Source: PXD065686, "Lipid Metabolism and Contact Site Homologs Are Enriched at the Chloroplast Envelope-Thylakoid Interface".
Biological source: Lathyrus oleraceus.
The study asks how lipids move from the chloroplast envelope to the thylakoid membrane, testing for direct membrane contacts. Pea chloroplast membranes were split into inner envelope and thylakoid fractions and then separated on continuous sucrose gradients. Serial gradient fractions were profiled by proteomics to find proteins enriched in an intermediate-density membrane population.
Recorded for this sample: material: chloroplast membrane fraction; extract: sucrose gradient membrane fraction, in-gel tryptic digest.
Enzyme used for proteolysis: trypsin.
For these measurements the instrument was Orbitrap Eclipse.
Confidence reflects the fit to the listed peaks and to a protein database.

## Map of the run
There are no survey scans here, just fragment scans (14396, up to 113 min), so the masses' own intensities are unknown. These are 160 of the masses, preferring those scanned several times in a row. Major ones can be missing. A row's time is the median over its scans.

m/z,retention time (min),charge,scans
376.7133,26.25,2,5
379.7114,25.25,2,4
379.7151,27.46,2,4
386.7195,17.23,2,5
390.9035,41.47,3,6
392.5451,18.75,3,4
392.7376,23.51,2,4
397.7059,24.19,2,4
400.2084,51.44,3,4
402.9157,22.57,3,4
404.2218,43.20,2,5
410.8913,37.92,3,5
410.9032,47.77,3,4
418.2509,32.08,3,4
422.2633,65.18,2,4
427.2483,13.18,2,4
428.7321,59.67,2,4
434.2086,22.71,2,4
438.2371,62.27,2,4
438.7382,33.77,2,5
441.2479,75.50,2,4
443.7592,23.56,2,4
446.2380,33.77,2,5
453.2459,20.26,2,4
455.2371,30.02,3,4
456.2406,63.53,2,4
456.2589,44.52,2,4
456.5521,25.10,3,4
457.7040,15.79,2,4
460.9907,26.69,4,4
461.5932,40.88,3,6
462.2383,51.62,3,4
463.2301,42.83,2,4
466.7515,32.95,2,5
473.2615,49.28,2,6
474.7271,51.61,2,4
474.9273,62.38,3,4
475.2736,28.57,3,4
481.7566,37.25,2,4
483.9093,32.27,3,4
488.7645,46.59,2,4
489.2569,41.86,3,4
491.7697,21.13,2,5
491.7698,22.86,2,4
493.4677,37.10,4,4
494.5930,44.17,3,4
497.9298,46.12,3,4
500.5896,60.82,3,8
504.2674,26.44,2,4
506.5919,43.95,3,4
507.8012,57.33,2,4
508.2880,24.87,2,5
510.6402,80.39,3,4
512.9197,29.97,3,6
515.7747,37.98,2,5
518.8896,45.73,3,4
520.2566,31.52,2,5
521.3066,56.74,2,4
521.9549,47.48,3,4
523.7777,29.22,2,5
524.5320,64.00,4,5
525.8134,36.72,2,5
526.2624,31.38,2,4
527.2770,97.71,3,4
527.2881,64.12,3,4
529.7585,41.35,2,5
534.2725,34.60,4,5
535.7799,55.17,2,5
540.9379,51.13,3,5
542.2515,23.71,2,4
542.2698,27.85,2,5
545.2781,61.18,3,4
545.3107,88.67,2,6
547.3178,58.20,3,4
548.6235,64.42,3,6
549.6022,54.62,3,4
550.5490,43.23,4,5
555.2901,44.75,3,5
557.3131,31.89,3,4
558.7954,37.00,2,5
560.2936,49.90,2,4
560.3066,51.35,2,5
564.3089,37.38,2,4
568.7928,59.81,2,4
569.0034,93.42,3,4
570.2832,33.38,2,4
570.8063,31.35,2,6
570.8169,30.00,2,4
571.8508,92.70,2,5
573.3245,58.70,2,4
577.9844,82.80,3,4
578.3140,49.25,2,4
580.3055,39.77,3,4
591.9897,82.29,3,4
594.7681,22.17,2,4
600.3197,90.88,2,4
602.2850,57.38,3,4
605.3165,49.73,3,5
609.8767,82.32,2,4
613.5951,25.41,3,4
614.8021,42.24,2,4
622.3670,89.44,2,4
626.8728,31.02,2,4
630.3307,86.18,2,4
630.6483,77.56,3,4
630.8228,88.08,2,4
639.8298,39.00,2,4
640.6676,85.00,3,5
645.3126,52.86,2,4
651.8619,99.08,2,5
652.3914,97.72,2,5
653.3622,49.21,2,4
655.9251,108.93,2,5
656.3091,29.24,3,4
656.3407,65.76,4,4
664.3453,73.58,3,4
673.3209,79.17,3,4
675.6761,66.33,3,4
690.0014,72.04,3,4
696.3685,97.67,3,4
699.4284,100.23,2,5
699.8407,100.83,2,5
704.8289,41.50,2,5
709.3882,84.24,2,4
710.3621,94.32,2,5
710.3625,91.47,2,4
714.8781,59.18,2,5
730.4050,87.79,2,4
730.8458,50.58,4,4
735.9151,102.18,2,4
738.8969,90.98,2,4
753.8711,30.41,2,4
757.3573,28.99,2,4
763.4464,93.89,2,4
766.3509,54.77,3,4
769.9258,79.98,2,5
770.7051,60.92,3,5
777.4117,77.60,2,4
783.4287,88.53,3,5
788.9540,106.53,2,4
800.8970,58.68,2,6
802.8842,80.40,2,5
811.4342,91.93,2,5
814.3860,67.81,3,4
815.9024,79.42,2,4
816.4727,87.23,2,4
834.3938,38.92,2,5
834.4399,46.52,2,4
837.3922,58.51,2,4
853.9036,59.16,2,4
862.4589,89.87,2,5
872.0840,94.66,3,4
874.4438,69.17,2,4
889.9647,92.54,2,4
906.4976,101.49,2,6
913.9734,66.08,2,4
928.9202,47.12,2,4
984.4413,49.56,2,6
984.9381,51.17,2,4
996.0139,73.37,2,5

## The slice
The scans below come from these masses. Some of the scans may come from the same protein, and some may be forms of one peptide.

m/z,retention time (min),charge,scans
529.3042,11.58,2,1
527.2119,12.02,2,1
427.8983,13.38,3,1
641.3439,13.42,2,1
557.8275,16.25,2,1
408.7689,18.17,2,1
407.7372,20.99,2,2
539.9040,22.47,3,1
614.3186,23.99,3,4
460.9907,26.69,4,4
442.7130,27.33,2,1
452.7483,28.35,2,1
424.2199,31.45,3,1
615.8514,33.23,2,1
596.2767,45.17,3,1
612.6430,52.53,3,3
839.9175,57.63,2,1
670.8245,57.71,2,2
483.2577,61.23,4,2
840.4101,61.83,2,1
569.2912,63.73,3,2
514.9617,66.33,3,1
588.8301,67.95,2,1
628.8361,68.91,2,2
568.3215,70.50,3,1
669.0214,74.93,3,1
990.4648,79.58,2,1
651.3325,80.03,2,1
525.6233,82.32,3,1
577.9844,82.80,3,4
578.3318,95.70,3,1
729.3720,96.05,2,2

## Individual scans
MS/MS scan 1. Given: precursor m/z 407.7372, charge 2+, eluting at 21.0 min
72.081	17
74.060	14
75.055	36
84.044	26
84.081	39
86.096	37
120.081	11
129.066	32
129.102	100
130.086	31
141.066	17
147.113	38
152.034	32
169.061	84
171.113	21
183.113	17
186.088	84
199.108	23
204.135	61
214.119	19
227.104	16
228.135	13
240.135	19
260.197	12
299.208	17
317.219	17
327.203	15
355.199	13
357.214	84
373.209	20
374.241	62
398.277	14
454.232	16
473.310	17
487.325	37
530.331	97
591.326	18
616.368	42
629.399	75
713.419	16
ID: TPEGVALK, high, 99%
Fragment annotation:
147.113 y1+
260.197 y2+
487.325 y5+
616.368 y6+
713.419 y7+
357.214 y7++
199.108 b2+
129.102 y1-H2O+
130.086 y1-NH3+
74.060 a1+
171.113 a2+
228.135 internal-GVA
454.232 internal-PEGVA
72.081 imm(V)
84.044 imm(E-H2O)
84.081 imm(K-NH3)
86.096 imm(L/I)

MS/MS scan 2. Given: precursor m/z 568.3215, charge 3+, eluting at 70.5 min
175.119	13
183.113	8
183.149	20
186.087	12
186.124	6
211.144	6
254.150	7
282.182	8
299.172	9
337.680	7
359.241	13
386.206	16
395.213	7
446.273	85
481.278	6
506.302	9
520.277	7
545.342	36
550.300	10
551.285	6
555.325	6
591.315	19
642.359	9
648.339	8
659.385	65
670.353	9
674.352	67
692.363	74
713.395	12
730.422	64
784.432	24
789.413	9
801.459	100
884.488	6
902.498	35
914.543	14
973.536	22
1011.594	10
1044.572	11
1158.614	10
ID: KDYLATPIAANVSLAR, high, 99%
Fragment annotation:
175.119 y1+
359.241 y3+
446.273 y4+
545.342 y5+
659.385 y6+
730.422 y7+
801.459 y8+
914.543 y9+
1011.594 y10+
506.302 y10++
520.277 b4+
591.315 b5+
692.363 b6+
789.413 b7+
395.213 b7++
902.498 b8+
973.536 b9+
1044.572 b10+
1158.614 b11+
642.359 y6-NH3+
713.395 y7-NH3+
784.432 y8-NH3+
674.352 b6-H2O+
337.680 b6-H2O++
386.206 b7-H2O++
884.488 b8-H2O+
183.149 internal-PI-CO
186.087 internal-AN
211.144 internal-PI
282.182 internal-PIA

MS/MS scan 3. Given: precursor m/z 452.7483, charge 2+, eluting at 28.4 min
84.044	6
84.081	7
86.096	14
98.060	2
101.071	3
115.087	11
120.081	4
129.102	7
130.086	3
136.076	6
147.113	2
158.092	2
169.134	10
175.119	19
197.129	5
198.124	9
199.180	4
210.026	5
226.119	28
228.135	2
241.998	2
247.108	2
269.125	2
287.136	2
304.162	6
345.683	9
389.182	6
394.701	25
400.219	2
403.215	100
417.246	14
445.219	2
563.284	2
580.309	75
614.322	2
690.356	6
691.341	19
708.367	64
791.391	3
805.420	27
ID: VPQYLER, high, 99%
Fragment annotation:
175.119 y1+
304.162 y2+
417.246 y3+
580.309 y4+
708.367 y5+
805.420 y6+
403.215 y6++
197.129 b2+
158.092 y1-NH3+
287.136 y2-NH3+
400.219 y3-NH3+
563.284 y4-NH3+
690.356 y5-H2O+
691.341 y5-NH3+
345.683 y5-H2O++
394.701 y6-NH3++
169.134 a2+
198.124 internal-PQ-CO
226.119 internal-PQ
389.182 internal-PQY
84.044 imm(E-H2O)
86.096 imm(L/I)
101.071 imm(Q)
136.076 imm(Y)

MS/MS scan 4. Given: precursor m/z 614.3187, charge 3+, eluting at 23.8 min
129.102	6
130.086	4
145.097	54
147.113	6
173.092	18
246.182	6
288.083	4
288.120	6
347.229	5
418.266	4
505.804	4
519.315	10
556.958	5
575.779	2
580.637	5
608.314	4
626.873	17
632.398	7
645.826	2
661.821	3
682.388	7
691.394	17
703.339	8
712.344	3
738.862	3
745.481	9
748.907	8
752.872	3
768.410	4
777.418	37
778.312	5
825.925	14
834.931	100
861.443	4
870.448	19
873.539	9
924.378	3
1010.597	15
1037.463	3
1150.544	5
ID: TADGDEGGKHQLITATVK, high, 99%
Fragment annotation:
147.113 y1+
246.182 y2+
347.229 y3+
418.266 y4+
519.315 y5+
632.398 y6+
745.481 y7+
873.539 y8+
1010.597 y9+
505.804 y9++
626.873 y12++
691.394 y13++
748.907 y14++
777.418 y15++
834.931 y16++
556.958 y16+++
870.448 y17++
580.637 y17+++
173.092 b2+
288.120 b3+
661.821 b13++
712.344 b14++
129.102 y1-H2O+
130.086 y1-NH3+
682.388 y13-H2O++
768.410 y15-H2O++
825.925 y16-H2O++
861.443 y17-H2O++
703.339 b14-H2O++
738.862 b15-H2O++
145.097 a2+
608.314 prec-H2O+++
288.083 internal-DGD

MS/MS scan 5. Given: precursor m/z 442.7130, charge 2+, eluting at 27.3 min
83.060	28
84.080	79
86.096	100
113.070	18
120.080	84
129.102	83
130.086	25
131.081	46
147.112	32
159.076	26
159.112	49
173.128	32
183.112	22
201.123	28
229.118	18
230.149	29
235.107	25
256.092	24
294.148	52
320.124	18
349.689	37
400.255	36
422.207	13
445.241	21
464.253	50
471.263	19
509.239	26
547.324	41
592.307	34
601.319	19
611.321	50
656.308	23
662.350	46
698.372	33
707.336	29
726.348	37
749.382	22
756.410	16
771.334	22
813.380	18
ID: LDFSGAM[Oxidation]K, fairly high, 95%
Fragment annotation:
147.112 y1+
294.148 y2+
422.207 y4+
509.239 y5+
656.308 y6+
771.334 y7+
229.118 b2+
129.102 y1-H2O+
130.086 y1-NH3+
230.149 y2-CH4SO+
445.241 y5-CH4SO+
592.307 y6-CH4SO+
707.336 y7-CH4SO+
201.123 a2+
84.080 imm(K-NH3)
86.096 imm(L/I)
120.080 imm(F)
Another precursor seems to contribute: ASDFGLM[Oxidation]K (2+), giving b2+ 159.076, y4+ 464.253, y5+ 611.321, y6+ 726.348, y7+ 813.380

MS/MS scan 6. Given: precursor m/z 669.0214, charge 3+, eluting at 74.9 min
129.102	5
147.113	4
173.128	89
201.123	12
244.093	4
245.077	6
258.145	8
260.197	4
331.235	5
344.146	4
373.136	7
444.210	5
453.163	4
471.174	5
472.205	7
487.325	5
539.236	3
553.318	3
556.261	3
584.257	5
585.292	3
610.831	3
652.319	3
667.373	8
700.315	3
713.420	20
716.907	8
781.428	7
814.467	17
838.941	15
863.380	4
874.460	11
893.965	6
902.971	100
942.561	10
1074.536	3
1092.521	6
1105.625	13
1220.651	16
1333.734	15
Compared with scan 1, the neutral mass is about 1190.58 Da heavier. The peaks in common include that scan's y1+, y2+, y5+ and y7+.
ID: SLGADEVLDYKTPEGVALK, high, 99%
Fragment annotation:
147.113 y1+
260.197 y2+
331.235 y3+
487.325 y5+
713.420 y7+
814.467 y8+
942.561 y9+
1105.625 y10+
553.318 y10++
1220.651 y11+
610.831 y11++
1333.734 y12+
667.373 y12++
716.907 y13++
781.428 y14++
838.941 y15++
874.460 y16++
902.971 y17++
201.123 b2+
258.145 b3+
444.210 b5+
129.102 y1-H2O+
893.965 y17-H2O++
173.128 a2+
244.093 internal-GAD
245.077 internal-DE
344.146 internal-DEV
373.136 internal-GADE

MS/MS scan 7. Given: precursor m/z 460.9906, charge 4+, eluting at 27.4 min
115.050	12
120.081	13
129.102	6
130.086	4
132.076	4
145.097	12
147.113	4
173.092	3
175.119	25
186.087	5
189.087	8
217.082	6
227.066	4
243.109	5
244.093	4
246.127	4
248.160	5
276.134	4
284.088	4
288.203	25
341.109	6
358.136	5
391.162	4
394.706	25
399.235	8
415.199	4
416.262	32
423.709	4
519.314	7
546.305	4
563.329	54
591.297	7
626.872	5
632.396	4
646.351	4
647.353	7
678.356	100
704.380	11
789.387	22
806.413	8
Same neutral mass as scan 4, at another charge, but 4 min later. Shared peaks include that scan's b2+, y1+, y5+, y6+ and y12++.
ID: TADGDEGGKHQLITATVK, fairly high, 90%
Fragment annotation:
147.113 y1+
519.314 y5+
632.396 y6+
626.872 y12++
173.092 b2+
129.102 y1-H2O+
130.086 y1-NH3+
789.387 b16-H2O++
145.097 a2+
Another precursor seems to contribute: GGQDFQIR (2+), giving b2+ 115.050, y1+ 175.119, b3+ 243.109, y2+ 288.203, b4+ 358.136, y3+ 416.262, y4+ 563.329, y5+ 678.356, y6+ 806.413

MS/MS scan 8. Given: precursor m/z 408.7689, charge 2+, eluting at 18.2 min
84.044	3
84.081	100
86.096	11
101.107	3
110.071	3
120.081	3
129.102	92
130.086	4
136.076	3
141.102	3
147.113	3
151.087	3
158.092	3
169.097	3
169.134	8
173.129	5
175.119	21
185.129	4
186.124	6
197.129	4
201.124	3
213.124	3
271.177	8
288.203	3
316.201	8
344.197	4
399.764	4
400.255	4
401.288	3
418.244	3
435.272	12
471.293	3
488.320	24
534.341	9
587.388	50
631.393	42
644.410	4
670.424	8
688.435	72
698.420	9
ID: KTVSLLR, high, 99%
Fragment annotation:
175.119 y1+
288.203 y2+
401.288 y3+
488.320 y4+
587.388 y5+
688.435 y6+
158.092 y1-NH3+
271.177 y2-NH3+
471.293 y4-NH3+
670.424 y6-H2O+
213.124 b2-NH3+
101.107 a1+
399.764 prec-H2O++
400.255 prec-NH3++
84.081 imm(K-NH3)
86.096 imm(L/I)

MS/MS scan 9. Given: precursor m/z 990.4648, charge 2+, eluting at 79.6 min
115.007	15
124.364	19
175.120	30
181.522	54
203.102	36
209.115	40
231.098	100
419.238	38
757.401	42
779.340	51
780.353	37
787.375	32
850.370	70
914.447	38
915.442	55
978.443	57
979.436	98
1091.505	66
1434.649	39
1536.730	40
ID: TEITTDDLLQAAQM[Oxidation]EER, fairly high, 90%
Fragment annotation:
175.120 y1+
779.340 y6+
850.370 y7+
978.443 y8+
1091.505 y9+
1434.649 y12+
231.098 b2+
203.102 a2+

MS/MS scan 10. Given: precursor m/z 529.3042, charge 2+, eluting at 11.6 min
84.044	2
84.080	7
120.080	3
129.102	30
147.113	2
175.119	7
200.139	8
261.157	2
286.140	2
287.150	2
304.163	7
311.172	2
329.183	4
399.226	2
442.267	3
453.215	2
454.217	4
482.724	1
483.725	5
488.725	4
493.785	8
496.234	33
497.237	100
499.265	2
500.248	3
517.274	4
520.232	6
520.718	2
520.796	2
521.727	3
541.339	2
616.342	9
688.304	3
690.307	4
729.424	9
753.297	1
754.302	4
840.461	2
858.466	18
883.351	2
ID: AKEIVQQNK, high, 99%
Fragment annotation:
147.113 y1+
261.157 y2+
517.274 y4+
616.342 y5+
729.424 y6+
858.466 y7+
493.785 y8++
200.139 b2+
329.183 b3+
442.267 b4+
541.339 b5+
399.226 b7++
129.102 y1-H2O+
499.265 y4-H2O+
500.248 y4-NH3+
840.461 y7-H2O+
311.172 b3-H2O+
520.796 prec-NH3++
84.044 imm(E-H2O)
84.080 imm(K-NH3)

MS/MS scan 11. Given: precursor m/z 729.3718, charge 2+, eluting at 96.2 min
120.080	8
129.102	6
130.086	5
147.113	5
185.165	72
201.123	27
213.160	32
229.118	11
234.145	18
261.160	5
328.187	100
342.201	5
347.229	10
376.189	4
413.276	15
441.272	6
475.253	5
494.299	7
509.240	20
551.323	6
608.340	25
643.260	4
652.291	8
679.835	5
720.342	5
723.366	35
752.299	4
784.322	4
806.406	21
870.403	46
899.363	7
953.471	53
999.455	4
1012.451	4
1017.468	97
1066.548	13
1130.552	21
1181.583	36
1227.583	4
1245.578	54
ID: VLDIFM[Oxidation]DGGFLSK, high, 99%
Fragment annotation:
147.113 y1+
234.145 y2+
347.229 y3+
494.299 y4+
551.323 y5+
608.340 y6+
723.366 y7+
870.403 y8+
1017.468 y9+
509.240 y9++
1130.552 y10+
1245.578 y11+
679.835 y12++
213.160 b2+
328.187 b3+
441.272 b4+
129.102 y1-H2O+
130.086 y1-NH3+
806.406 y8-CH4SO+
953.471 y9-CH4SO+
999.455 y9-H2O+
1181.583 y11-CH4SO+
1227.583 y11-H2O+
185.165 a2+
413.276 a4+
201.123 internal-LS
229.118 internal-LD
261.160 internal-IF
342.201 internal-LDI
376.189 internal-DIF
120.080 imm(F)

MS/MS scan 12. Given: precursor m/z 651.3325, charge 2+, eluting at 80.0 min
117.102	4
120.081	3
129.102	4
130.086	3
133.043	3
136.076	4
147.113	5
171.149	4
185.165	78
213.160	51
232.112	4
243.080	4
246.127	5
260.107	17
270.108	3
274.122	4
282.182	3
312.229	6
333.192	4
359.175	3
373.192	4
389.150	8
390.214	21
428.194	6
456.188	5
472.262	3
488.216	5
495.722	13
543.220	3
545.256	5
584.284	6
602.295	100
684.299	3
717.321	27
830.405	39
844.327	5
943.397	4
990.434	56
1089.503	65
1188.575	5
ID: IVVC[Carbamidomethyl]LDPDGWK, high, 99%
Fragment annotation:
147.113 y1+
333.192 y2+
390.214 y3+
602.295 y5+
717.321 y6+
830.405 y7+
990.434 y8+
495.722 y8++
1089.503 y9+
545.256 y9++
1188.575 y10+
213.160 b2+
312.229 b3+
472.262 b4+
129.102 y1-H2O+
130.086 y1-NH3+
488.216 y4-NH3+
584.284 y5-H2O+
185.165 a2+
232.112 internal-VC[Carbamidomethyl]-CO
246.127 internal-C[Carbamidomethyl]L-CO
260.107 internal-VC[Carbamidomethyl]
270.108 internal-PDG
274.122 internal-C[Carbamidomethyl]L
359.175 internal-VVC[Carbamidomethyl]
373.192 internal-VC[Carbamidomethyl]L
389.150 internal-C[Carbamidomethyl]LD
456.188 internal-PDGW
133.043 imm(C(cam))

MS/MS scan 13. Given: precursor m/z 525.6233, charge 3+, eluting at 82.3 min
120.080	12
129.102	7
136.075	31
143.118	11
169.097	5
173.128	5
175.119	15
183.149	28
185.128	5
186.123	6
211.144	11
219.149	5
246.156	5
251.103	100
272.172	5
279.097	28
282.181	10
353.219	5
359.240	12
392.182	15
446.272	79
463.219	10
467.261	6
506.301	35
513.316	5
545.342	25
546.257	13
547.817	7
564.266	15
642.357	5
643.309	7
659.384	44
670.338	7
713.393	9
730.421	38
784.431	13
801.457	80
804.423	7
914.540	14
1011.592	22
Against scan 2, the neutral mass is about 128.09 Da lighter. Shared peaks include that scan's y4+, y5+, y6+, y7+, y8+, y9+, y10+ and y10++. Moved by the same mass: that scan's b4+ to 392.182 (b3+ here), b5+ to 463.219 (b4+ here), b6+ to 564.266 (b5+ here).
ID: DYLATPIAANVSLAR, high, 99%
Fragment annotation:
175.119 y1+
246.156 y2+
359.240 y3+
446.272 y4+
545.342 y5+
659.384 y6+
730.421 y7+
801.457 y8+
914.540 y9+
1011.592 y10+
506.301 y10++
279.097 b2+
392.182 b3+
463.219 b4+
564.266 b5+
642.357 y6-NH3+
713.393 y7-NH3+
784.431 y8-NH3+
547.817 y11-H2O++
546.257 b5-H2O+
643.309 b6-H2O+
251.103 a2+
183.149 internal-PI-CO
185.128 internal-LA
211.144 internal-PI
282.181 internal-PIA
353.219 internal-PIAA
467.261 internal-PIAAN
136.075 imm(Y)

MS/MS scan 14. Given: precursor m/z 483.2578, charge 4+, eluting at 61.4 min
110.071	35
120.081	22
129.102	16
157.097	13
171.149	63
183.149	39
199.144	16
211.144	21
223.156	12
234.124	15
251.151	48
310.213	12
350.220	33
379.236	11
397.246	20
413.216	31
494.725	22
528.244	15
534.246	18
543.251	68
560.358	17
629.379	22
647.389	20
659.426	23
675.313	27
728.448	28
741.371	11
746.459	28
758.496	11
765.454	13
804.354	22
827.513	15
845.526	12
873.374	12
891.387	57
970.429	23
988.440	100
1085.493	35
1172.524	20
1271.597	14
ID: VVLHPIVSPPSEFDHEK, high, 99%
Fragment annotation:
413.216 y3+
528.244 y4+
675.313 y5+
804.354 y6+
891.387 y7+
988.440 y8+
494.725 y8++
1085.493 y9+
543.251 y9++
1172.524 y10+
1271.597 y11+
741.371 y13++
199.144 b2+
659.426 b6+
758.496 b7+
845.526 b8+
129.102 y1-H2O+
873.374 y7-H2O+
970.429 y8-H2O+
534.246 y9-H2O++
827.513 b8-H2O+
171.149 a2+
183.149 internal-PI-CO
211.144 internal-PI
223.156 internal-LH-CO
251.151 internal-LH
310.213 internal-PIV
350.220 internal-VLH
397.246 internal-PIVS
110.071 imm(H)
120.081 imm(F)

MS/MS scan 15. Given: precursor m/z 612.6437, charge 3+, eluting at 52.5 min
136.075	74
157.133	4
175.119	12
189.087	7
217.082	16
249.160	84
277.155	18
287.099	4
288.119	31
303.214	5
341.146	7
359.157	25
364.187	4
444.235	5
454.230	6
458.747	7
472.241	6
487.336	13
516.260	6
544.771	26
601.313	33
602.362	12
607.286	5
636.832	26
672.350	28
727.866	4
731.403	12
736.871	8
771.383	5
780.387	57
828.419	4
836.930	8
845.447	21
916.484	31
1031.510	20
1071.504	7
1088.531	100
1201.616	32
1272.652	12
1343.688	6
ID: YLSEAALGDANEDAIKR, high, 99%
Fragment annotation:
175.119 y1+
303.214 y2+
487.336 y4+
602.362 y5+
731.403 y6+
845.447 y7+
916.484 y8+
458.747 y8++
1031.510 y9+
516.260 y9++
1088.531 y10+
544.771 y10++
1201.616 y11+
601.313 y11++
1272.652 y12+
636.832 y12++
1343.688 y13+
672.350 y13++
736.871 y14++
780.387 y15++
836.930 y16++
277.155 b2+
364.187 b3+
828.419 y7-NH3+
1071.504 y10-NH3+
727.866 y14-H2O++
771.383 y15-H2O++
249.160 a2+
189.087 internal-SE-CO
217.082 internal-SE
288.119 internal-SEA
359.157 internal-SEAA
136.075 imm(Y)

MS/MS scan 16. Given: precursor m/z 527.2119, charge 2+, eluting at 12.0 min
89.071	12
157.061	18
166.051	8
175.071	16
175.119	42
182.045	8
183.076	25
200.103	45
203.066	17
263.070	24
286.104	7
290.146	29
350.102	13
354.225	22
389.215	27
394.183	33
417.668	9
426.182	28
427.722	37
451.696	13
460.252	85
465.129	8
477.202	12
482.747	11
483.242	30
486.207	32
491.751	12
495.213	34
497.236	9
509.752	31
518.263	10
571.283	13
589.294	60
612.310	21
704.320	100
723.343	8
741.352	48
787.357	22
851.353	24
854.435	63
ID: SDM[Oxidation]DEAVDR, high, 99%
Fragment annotation:
175.119 y1+
290.146 y2+
389.215 y3+
460.252 y4+
589.294 y5+
704.320 y6+
851.353 y7+
426.182 y7++
203.066 b2+
350.102 b3+
465.129 b4+
571.283 y5-H2O+
787.357 y7-CH4SO+
394.183 y7-CH4SO++
417.668 y7-NH3++
286.104 b3-CH4SO+
175.071 a2+
495.213 prec-CH4SO++
263.070 internal-DM[Oxidation]

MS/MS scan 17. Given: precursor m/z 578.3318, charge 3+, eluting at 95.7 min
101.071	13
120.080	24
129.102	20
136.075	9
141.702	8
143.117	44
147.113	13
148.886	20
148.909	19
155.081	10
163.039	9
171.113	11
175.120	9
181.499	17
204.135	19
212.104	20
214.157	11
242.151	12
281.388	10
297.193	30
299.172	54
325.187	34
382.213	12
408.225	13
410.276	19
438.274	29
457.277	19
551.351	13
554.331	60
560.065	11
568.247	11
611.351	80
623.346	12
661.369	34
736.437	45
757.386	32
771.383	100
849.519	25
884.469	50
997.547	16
ID: GLQIPGGILLC[Carbamidomethyl]GPPGVGK, high, 99%
Fragment annotation:
147.113 y1+
204.135 y2+
457.277 y5+
554.331 y6+
611.351 y7+
771.383 y8+
884.469 y9+
997.547 y10+
661.369 y14++
171.113 b2+
299.172 b3+
623.346 b7+
736.437 b8+
849.519 b9+
129.102 y1-H2O+
143.117 a2+
155.081 internal-PG
212.104 internal-PGG
214.157 internal-LQ-CO
242.151 internal-LQ
325.187 internal-IPGG
408.225 internal-PPGVG
438.274 internal-PGGIL
101.071 imm(Q)

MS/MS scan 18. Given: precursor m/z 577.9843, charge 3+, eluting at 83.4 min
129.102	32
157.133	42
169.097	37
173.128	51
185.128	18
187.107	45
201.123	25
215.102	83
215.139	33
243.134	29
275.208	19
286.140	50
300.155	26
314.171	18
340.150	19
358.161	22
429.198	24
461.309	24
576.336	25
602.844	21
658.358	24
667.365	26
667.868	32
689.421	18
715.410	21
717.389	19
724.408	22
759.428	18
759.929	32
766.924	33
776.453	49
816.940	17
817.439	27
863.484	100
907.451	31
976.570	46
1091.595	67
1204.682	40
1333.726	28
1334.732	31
ID: VDAIELDLSSLDSVKK, high, 99%
Fragment annotation:
275.208 y2+
461.309 y4+
576.336 y5+
689.421 y6+
776.453 y7+
863.484 y8+
976.570 y9+
1091.595 y10+
1204.682 y11+
602.844 y11++
1333.726 y12+
667.365 y12++
759.428 y14++
816.940 y15++
215.102 b2+
286.140 b3+
129.102 y1-H2O+
658.358 y12-H2O++
187.107 a2+
157.133 internal-AI-CO
173.128 internal-LS-CO
185.128 internal-AI
201.123 internal-LS
215.139 internal-IE-CO
243.134 internal-IE
300.155 internal-DAI
314.171 internal-AIE
340.150 internal-ELD-H2O
358.161 internal-ELD
429.198 internal-DAIE
667.868 y12++ 13C
759.929 y14++ 13C
817.439 y15++ 13C
1334.732 y12+ 13C

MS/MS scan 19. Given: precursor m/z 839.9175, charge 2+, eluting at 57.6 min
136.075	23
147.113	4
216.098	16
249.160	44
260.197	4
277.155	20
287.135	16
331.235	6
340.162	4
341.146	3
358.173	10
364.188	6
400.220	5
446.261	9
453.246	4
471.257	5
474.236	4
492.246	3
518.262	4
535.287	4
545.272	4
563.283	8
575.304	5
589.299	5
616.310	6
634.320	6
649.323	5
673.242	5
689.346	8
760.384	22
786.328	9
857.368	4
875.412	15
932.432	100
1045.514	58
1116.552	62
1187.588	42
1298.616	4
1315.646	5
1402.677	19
ID: YLSQAALGDANEDAIK, high, 99%
Fragment annotation:
147.113 y1+
260.197 y2+
331.235 y3+
446.261 y4+
575.304 y5+
689.346 y6+
760.384 y7+
875.412 y8+
932.432 y9+
1045.514 y10+
1116.552 y11+
1187.588 y12+
1315.646 y13+
1402.677 y14+
277.155 b2+
364.188 b3+
492.246 b4+
563.283 b5+
634.320 b6+
1298.616 y13-NH3+
649.323 y13-H2O++
474.236 b4-H2O+
545.272 b5-H2O+
616.310 b6-H2O+
249.160 a2+
535.287 a5+
216.098 internal-SQ
287.135 internal-SQA
358.173 internal-SQAA
400.220 internal-LSQA
136.075 imm(Y)

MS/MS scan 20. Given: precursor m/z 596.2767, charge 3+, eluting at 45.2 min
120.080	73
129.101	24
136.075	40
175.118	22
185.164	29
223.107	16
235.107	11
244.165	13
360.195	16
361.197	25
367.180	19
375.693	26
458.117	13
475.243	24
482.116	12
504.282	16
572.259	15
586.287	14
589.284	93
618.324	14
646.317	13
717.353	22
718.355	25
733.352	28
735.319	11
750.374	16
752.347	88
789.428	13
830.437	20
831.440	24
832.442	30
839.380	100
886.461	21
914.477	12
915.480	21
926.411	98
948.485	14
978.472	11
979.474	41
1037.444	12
ID: FDKINDQSSYNNWR, high, 99%
Fragment annotation:
175.118 y1+
361.197 y2+
475.243 y3+
589.284 y4+
752.347 y5+
839.380 y6+
926.411 y7+
504.282 b4+
618.324 b5+
733.352 b6+
367.180 b6++
572.259 y4-NH3+
735.319 y5-NH3+
1037.444 y8-NH3+
235.107 a2+
120.080 imm(F)
136.075 imm(Y)

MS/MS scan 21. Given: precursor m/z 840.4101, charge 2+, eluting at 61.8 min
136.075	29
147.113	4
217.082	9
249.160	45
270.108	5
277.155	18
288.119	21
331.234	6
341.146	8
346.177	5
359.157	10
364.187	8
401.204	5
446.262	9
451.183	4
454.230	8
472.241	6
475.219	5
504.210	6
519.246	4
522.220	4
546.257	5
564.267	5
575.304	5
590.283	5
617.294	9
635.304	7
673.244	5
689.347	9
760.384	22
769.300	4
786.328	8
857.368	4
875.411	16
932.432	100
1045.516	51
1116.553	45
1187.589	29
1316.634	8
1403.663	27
Relative to scan 15, this peptide measures about 156.10 Da lighter. Shared peaks include that scan's b2+ and b3+. Moved by the same mass: that scan's y2+ to 147.113 (y1+ here), y4+ to 331.234 (y3+ here), y5+ to 446.262 (y4+ here), y6+ to 575.304 (y5+ here), y7+ to 689.347 (y6+ here).
ID: YLSEAALGDANEDAIK, high, 99%
Fragment annotation:
147.113 y1+
331.234 y3+
446.262 y4+
575.304 y5+
689.347 y6+
760.384 y7+
875.411 y8+
932.432 y9+
1045.516 y10+
1116.553 y11+
1187.589 y12+
1316.634 y13+
1403.663 y14+
277.155 b2+
364.187 b3+
564.267 b5+
635.304 b6+
346.177 b3-H2O+
475.219 b4-H2O+
546.257 b5-H2O+
617.294 b6-H2O+
249.160 a2+
217.082 internal-SE
270.108 internal-SEA-H2O
288.119 internal-SEA
359.157 internal-SEAA
401.204 internal-LSEA
136.075 imm(Y)

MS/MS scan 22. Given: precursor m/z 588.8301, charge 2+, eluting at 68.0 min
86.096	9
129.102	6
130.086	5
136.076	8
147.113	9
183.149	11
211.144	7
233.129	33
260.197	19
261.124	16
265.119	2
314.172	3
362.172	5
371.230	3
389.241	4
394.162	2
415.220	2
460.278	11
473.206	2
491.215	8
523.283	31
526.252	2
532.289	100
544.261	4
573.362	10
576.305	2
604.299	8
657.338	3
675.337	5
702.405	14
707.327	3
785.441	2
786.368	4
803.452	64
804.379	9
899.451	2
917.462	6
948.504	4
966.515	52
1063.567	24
ID: IPYTEIAELK, high, 99%
Fragment annotation:
147.113 y1+
260.197 y2+
389.241 y3+
460.278 y4+
573.362 y5+
702.405 y6+
803.452 y7+
966.515 y8+
1063.567 y9+
532.289 y9++
211.144 b2+
604.299 b5+
917.462 b8+
129.102 y1-H2O+
130.086 y1-NH3+
371.230 y3-H2O+
785.441 y7-H2O+
948.504 y8-H2O+
523.283 y9-H2O++
899.451 b8-H2O+
183.149 a2+
576.305 a5+
233.129 internal-PY-CO
261.124 internal-PY
265.119 internal-YT
314.172 internal-EIA
362.172 internal-PYT
394.162 internal-YTE
415.220 internal-TEIA
491.215 internal-PYTE
675.337 internal-PYTEIA
86.096 imm(L/I)
136.076 imm(Y)

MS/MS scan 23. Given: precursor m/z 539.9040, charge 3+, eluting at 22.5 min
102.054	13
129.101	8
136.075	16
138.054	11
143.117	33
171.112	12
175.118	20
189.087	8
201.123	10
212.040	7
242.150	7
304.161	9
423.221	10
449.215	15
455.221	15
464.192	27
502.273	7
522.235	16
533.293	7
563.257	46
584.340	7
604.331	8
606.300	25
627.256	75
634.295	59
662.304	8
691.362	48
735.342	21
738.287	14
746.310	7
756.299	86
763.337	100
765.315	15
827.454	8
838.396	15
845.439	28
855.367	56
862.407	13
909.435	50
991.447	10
ID: RYENAEVEYC[Carbamidomethyl]ER, high, 99%
Fragment annotation:
175.118 y1+
304.161 y2+
464.192 y3+
627.256 y4+
756.299 y5+
855.367 y6+
449.215 b3+
563.257 b4+
634.295 b5+
763.337 b6+
862.407 b7+
991.447 b8+
738.287 y5-H2O+
746.310 b6-NH3+
606.300 a5+
735.342 a6+
102.054 imm(E)
136.075 imm(Y)

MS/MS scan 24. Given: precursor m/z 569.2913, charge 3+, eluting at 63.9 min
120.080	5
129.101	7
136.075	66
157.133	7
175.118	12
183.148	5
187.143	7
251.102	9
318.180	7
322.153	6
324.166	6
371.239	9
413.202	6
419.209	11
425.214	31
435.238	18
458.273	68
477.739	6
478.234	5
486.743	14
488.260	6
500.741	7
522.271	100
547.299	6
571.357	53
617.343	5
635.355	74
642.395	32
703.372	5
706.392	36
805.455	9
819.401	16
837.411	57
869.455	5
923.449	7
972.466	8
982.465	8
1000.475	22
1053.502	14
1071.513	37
ID: VSHTPLSDYAISIM[Oxidation]R, high, 99%
Fragment annotation:
175.118 y1+
322.153 y2+
435.238 y3+
706.392 y6+
869.455 y7+
324.166 b3+
425.214 b4+
522.271 b5+
635.355 b6+
318.180 b6++
837.411 b8+
419.209 b8++
1000.475 b9+
500.741 b9++
1071.513 b10+
371.239 y3-CH4SO+
458.273 y4-CH4SO+
571.357 y5-CH4SO+
642.395 y6-CH4SO+
805.455 y7-CH4SO+
617.343 b6-H2O+
819.401 b8-H2O+
982.465 b9-H2O+
1053.502 b10-H2O+
413.202 internal-PLSD
136.075 imm(Y)

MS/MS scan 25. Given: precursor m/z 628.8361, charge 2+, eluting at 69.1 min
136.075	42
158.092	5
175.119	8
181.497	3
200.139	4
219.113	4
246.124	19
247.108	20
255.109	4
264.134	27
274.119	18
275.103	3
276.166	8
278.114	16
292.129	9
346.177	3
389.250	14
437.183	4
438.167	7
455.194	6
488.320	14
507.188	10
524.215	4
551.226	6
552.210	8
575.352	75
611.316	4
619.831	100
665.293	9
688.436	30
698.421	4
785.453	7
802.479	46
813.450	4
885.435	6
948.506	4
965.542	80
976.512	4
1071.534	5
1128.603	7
ID: QYYNISVLTR, high, 99%
Fragment annotation:
175.119 y1+
276.166 y2+
389.250 y3+
488.320 y4+
575.352 y5+
688.436 y6+
802.479 y7+
965.542 y8+
1128.603 y9+
292.129 b2+
455.194 b3+
158.092 y1-NH3+
785.453 y7-NH3+
948.506 y8-NH3+
274.119 b2-H2O+
275.103 b2-NH3+
437.183 b3-H2O+
438.167 b3-NH3+
551.226 b4-H2O+
552.210 b4-NH3+
665.293 b5-NH3+
264.134 a2+
619.831 prec-H2O++
278.114 internal-YN
136.075 imm(Y)

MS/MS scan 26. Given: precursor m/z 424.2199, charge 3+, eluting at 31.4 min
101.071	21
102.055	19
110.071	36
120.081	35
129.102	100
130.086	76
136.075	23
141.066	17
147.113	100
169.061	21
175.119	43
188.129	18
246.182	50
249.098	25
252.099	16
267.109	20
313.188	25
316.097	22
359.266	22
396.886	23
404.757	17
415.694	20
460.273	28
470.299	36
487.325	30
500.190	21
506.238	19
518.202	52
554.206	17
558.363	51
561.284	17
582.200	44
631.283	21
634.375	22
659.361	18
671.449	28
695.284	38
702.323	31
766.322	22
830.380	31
ID: EGM[Oxidation]EHLAQLVK, high, 99%
Fragment annotation:
147.113 y1+
246.182 y2+
359.266 y3+
487.325 y4+
558.363 y5+
671.449 y6+
404.757 y7++
313.188 y8+++
129.102 y1-H2O+
130.086 y1-NH3+
470.299 y4-NH3+
460.273 y8-H2O++
169.061 b2-H2O+
316.097 b3-H2O+
582.200 b5-H2O+
695.284 b6-H2O+
766.322 b7-H2O+
102.055 a1+
249.098 internal-EH-H2O
267.109 internal-EH
101.071 imm(Q)
110.071 imm(H)

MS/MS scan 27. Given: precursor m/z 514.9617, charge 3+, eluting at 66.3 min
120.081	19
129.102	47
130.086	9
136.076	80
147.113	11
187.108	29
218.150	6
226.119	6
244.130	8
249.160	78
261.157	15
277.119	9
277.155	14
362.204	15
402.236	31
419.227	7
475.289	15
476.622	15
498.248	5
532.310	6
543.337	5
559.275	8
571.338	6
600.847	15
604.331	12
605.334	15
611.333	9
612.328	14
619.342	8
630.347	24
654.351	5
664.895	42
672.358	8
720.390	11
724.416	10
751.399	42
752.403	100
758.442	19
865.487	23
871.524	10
ID: DVKDTILKDIPSAK, high, 99%
Fragment annotation:
147.113 y1+
218.150 y2+
402.236 y4+
630.347 y6+
758.442 y7+
871.524 y8+
543.337 y10++
600.847 y11++
664.895 y12++
476.622 y13+++
559.275 b5+
672.358 b6+
129.102 y1-H2O+
130.086 y1-NH3+
249.160 y5-H2O++
654.351 b6-H2O+
187.108 a2+
244.130 internal-KD

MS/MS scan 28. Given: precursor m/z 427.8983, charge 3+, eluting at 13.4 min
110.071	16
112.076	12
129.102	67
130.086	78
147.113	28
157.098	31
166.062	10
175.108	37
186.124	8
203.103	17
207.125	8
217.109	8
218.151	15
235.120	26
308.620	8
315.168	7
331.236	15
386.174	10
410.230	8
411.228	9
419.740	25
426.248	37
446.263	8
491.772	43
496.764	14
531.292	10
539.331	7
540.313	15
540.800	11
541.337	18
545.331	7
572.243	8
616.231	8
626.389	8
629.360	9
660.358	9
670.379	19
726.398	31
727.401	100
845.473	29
ID: TTPHGKDVDLAK, high, 99%
Fragment annotation:
147.113 y1+
218.151 y2+
331.236 y3+
446.263 y4+
545.331 y5+
660.358 y6+
845.473 y8+
491.772 y9++
203.103 b2+
129.102 y1-H2O+
130.086 y1-NH3+
531.292 y10-H2O++
175.108 a2+
110.071 imm(H)

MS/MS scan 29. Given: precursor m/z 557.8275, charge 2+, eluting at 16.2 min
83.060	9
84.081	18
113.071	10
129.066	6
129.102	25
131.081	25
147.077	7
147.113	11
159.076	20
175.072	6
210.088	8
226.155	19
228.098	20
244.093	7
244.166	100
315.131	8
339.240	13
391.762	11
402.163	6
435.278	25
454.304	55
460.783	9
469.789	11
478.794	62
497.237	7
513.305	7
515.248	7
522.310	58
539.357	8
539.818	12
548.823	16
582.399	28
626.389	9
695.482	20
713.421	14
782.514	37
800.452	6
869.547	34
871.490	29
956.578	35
ID: ASSSSLKPLPK, high, 99%
Fragment annotation:
147.113 y1+
244.166 y2+
454.304 y4+
582.399 y5+
695.482 y6+
782.514 y7+
391.762 y7++
869.547 y8+
435.278 y8++
956.578 y9+
478.794 y9++
522.310 y10++
159.076 b2+
871.490 b9+
129.102 y1-H2O+
226.155 y2-H2O+
339.240 y3-H2O+
469.789 y9-H2O++
513.305 y10-H2O++
228.098 b3-H2O+
315.131 b4-H2O+
402.163 b5-H2O+
515.248 b6-H2O+
131.081 a2+
548.823 prec-H2O++
147.077 internal-SS-CO
175.072 internal-SS
84.081 imm(K-NH3)

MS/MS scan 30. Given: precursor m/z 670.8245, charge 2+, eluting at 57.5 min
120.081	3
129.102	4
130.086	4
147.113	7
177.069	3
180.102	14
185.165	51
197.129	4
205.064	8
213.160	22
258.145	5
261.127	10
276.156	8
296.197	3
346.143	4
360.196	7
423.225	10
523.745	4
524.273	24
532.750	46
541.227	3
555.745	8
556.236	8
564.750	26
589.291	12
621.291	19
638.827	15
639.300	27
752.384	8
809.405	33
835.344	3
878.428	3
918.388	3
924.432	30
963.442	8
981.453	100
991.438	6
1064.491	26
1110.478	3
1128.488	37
ID: VLM[Oxidation]GN[Deamidated]GIDTFEK, high, 99%
Fragment annotation:
147.113 y1+
276.156 y2+
423.225 y3+
524.273 y4+
639.300 y5+
752.384 y6+
809.405 y7+
924.432 y8+
981.453 y9+
1128.488 y10+
564.750 y10++
621.291 y11++
213.160 b2+
360.196 b3+
129.102 y1-H2O+
130.086 y1-NH3+
258.145 y2-H2O+
963.442 y9-H2O+
1064.491 y10-CH4SO+
1110.478 y10-H2O+
532.750 y10-CH4SO++
555.745 y10-H2O++
556.236 y10-NH3++
589.291 y11-CH4SO++
296.197 b3-CH4SO+
185.165 a2+
638.827 prec-CH4SO++
177.069 internal-M[Oxidation]G-CO
205.064 internal-M[Oxidation]G
261.127 internal-LM[Oxidation]
120.081 imm(F)

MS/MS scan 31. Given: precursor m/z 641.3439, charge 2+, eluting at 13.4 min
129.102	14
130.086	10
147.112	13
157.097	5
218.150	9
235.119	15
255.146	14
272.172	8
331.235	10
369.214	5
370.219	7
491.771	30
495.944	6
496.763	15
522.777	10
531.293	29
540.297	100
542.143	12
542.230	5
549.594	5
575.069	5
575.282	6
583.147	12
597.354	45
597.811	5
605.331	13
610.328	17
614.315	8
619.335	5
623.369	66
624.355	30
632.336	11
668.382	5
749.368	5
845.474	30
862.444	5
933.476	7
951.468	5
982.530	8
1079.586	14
The same neutral mass as scan 28, at another charge and at about the same time. Shared peaks include scan 28's y1+, y2+, y3+, y8+ and y9++.
ID: TTPHGKDVDLAK, high, 99%
Fragment annotation:
147.112 y1+
218.150 y2+
331.235 y3+
845.474 y8+
982.530 y9+
491.771 y9++
1079.586 y10+
540.297 y10++
129.102 y1-H2O+
130.086 y1-NH3+
531.293 y10-H2O++
632.336 prec-H2O++
235.119 internal-PH

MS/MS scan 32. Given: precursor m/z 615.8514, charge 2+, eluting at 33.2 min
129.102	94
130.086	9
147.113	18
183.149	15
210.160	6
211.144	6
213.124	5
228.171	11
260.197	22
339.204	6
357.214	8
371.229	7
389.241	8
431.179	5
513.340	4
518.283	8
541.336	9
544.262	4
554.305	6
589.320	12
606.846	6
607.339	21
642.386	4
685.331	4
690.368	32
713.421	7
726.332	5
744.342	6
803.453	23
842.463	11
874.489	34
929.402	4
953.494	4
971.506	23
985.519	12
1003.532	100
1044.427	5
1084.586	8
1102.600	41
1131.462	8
ID: KVEALTAEELK, high, 99%
Fragment annotation:
147.113 y1+
260.197 y2+
389.241 y3+
518.283 y4+
589.320 y5+
690.368 y6+
803.453 y7+
874.489 y8+
1003.532 y9+
1102.600 y10+
228.171 b2+
357.214 b3+
541.336 b5+
642.386 b6+
713.421 b7+
842.463 b8+
971.506 b9+
1084.586 b10+
129.102 y1-H2O+
130.086 y1-NH3+
371.229 y3-H2O+
985.519 y9-H2O+
210.160 b2-H2O+
211.144 b2-NH3+
339.204 b3-H2O+
953.494 b9-H2O+
513.340 a5+
606.846 prec-H2O++
607.339 prec-NH3++
431.179 internal-TAEE

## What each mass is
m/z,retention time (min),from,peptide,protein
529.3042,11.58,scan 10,AKEIVQQNK,Inactive ATP-dependent zinc metalloprotease FTSHI 2 (A0A9D5APW6)
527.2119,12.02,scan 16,SDM[Oxidation]DEAVDR,Inactive ATP-dependent zinc metalloprotease FTSHI 1 (A0A9D4VH19)
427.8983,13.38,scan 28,TTPHGKDVDLAK,TIC32
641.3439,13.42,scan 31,TTPHGKDVDLAK,TIC32
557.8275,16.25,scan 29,ASSSSLKPLPK,Uncharacterized protein (A0A9D5AVE4)
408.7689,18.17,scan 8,KTVSLLR,Inactive ATP-dependent zinc metalloprotease FTSHI 1 (A0A9D4VH19)
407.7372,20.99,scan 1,TPEGVALK,Enoyl reductase (ER) domain-containing protein (A0A9D5A093)
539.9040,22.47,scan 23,RYENAEVEYC[Carbamidomethyl]ER,Inactive ATP-dependent zinc metalloprotease FTSHI 1 (A0A9D4VH19)
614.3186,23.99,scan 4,TADGDEGGKHQLITATVK,PSBP
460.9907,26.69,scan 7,TADGDEGGKHQLITATVK,PSBP
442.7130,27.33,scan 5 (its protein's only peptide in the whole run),LDFSGAM[Oxidation]K,Uncharacterized protein (A0A9D4YNL2) (rests on one peptide)
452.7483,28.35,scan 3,VPQYLER,Inactive ATP-dependent zinc metalloprotease FTSHI 2 (A0A9D5APW6)
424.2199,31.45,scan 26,EGM[Oxidation]EHLAQLVK,Enoyl reductase (ER) domain-containing protein (A0A9D5A093)
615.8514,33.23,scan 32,KVEALTAEELK,Inactive ATP-dependent zinc metalloprotease FTSHI 2 (A0A9D5APW6)
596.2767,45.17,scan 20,FDKINDQSSYNNWR,TIC32
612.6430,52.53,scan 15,YLSEAALGDANEDAIKR,"Ribulose bisphosphate carboxylase/oxygenase activase, chloroplastic (A0A9D5AH20)"
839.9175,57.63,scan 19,YLSQAALGDANEDAIK,"a variant or close relative of Ribulose bisphosphate carboxylase/oxygenase activase, chloroplastic (A0A9D5AH20)"
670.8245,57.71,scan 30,VLM[Oxidation]GN[Deamidated]GIDTFEK,DUF1990 domain-containing protein (A0A9D5AU14)
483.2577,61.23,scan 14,VVLHPIVSPPSEFDHEK,Ferritin (A0A9D4W0Q4)
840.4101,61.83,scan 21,YLSEAALGDANEDAIK,"Ribulose bisphosphate carboxylase/oxygenase activase, chloroplastic (A0A9D5AH20)"
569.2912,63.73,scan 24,VSHTPLSDYAISIM[Oxidation]R,Uncharacterized protein (A0A9D5AVE4)
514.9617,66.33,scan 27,DVKDTILKDIPSAK,TIC32
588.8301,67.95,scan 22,IPYTEIAELK,Inactive ATP-dependent zinc metalloprotease FTSHI 2 (A0A9D5APW6)
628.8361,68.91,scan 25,QYYNISVLTR,PSBP
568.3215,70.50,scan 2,KDYLATPIAANVSLAR,Ferritin (A0A9D4W0Q4)
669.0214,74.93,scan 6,SLGADEVLDYKTPEGVALK,Enoyl reductase (ER) domain-containing protein (A0A9D5A093)
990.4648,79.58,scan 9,TEITTDDLLQAAQM[Oxidation]EER,Inactive ATP-dependent zinc metalloprotease FTSHI 2 (A0A9D5APW6)
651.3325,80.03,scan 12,IVVC[Carbamidomethyl]LDPDGWK,lactoylglutathione lyase (A0A9D4WKA8)
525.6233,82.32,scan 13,DYLATPIAANVSLAR,Ferritin (A0A9D4W0Q4)
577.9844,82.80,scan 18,VDAIELDLSSLDSVKK,TIC32
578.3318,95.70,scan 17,GLQIPGGILLC[Carbamidomethyl]GPPGVGK,Inactive ATP-dependent zinc metalloprotease FTSHI 2 (A0A9D5APW6)
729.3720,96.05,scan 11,VLDIFM[Oxidation]DGGFLSK,Inactive ATP-dependent zinc metalloprotease FTSHI 1 (A0A9D4VH19)

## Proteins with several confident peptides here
- Scans 1, 6 and 26: 3 peptides of Enoyl reductase (ER) domain-containing protein (KIW84_074707, A0A9D5A093). These scans cover residues 198-216 and 283-293 of its 330 residues.
- Scans 2, 13 and 14: 3 peptides of Ferritin (KIW84_076769, A0A9D4W0Q4). These scans cover residues 67-82 and 153-169 of its 250 residues.
- Scans 3, 9, 10, 17, 22 and 32: 6 peptides of Inactive ATP-dependent zinc metalloprotease FTSHI 2 (KIW84_058165, A0A9D5APW6). These scans cover residues 100-110, 123-132, 412-418, 454-471, 651-667 and 818-826 of its 888 residues.
- Scans 4, 7 and 25: 2 peptides of Oxygen-evolving enhancer protein 2, chloroplastic (PSBP, P16059). These scans cover residues 198-225 of its 259 residues.
- Scans 8, 11, 16 and 23: 4 peptides of Inactive ATP-dependent zinc metalloprotease FTSHI 1 (KIW84_070709, A0A9D4VH19). These scans cover residues 323-335, 645-653, 689-700 and 840-846 of its 912 residues.
- Scans 15, 19 and 21: 3 peptides of Ribulose bisphosphate carboxylase/oxygenase activase, chloroplastic (KIW84_053606, A0A9D5AH20) or of its close relatives.
- Scans 18, 20, 27, 28 and 31: 4 peptides of Short-chain dehydrogenase TIC 32, chloroplastic (TIC32, Q6RVV4). These scans cover residues 69-98, 184-197 and 292-303 of its 316 residues.
- Scans 24 and 29: 2 peptides of Uncharacterized protein (KIW84_031567, A0A9D5AVE4). These scans cover residues 15-25 and 34-48 of its 124 residues.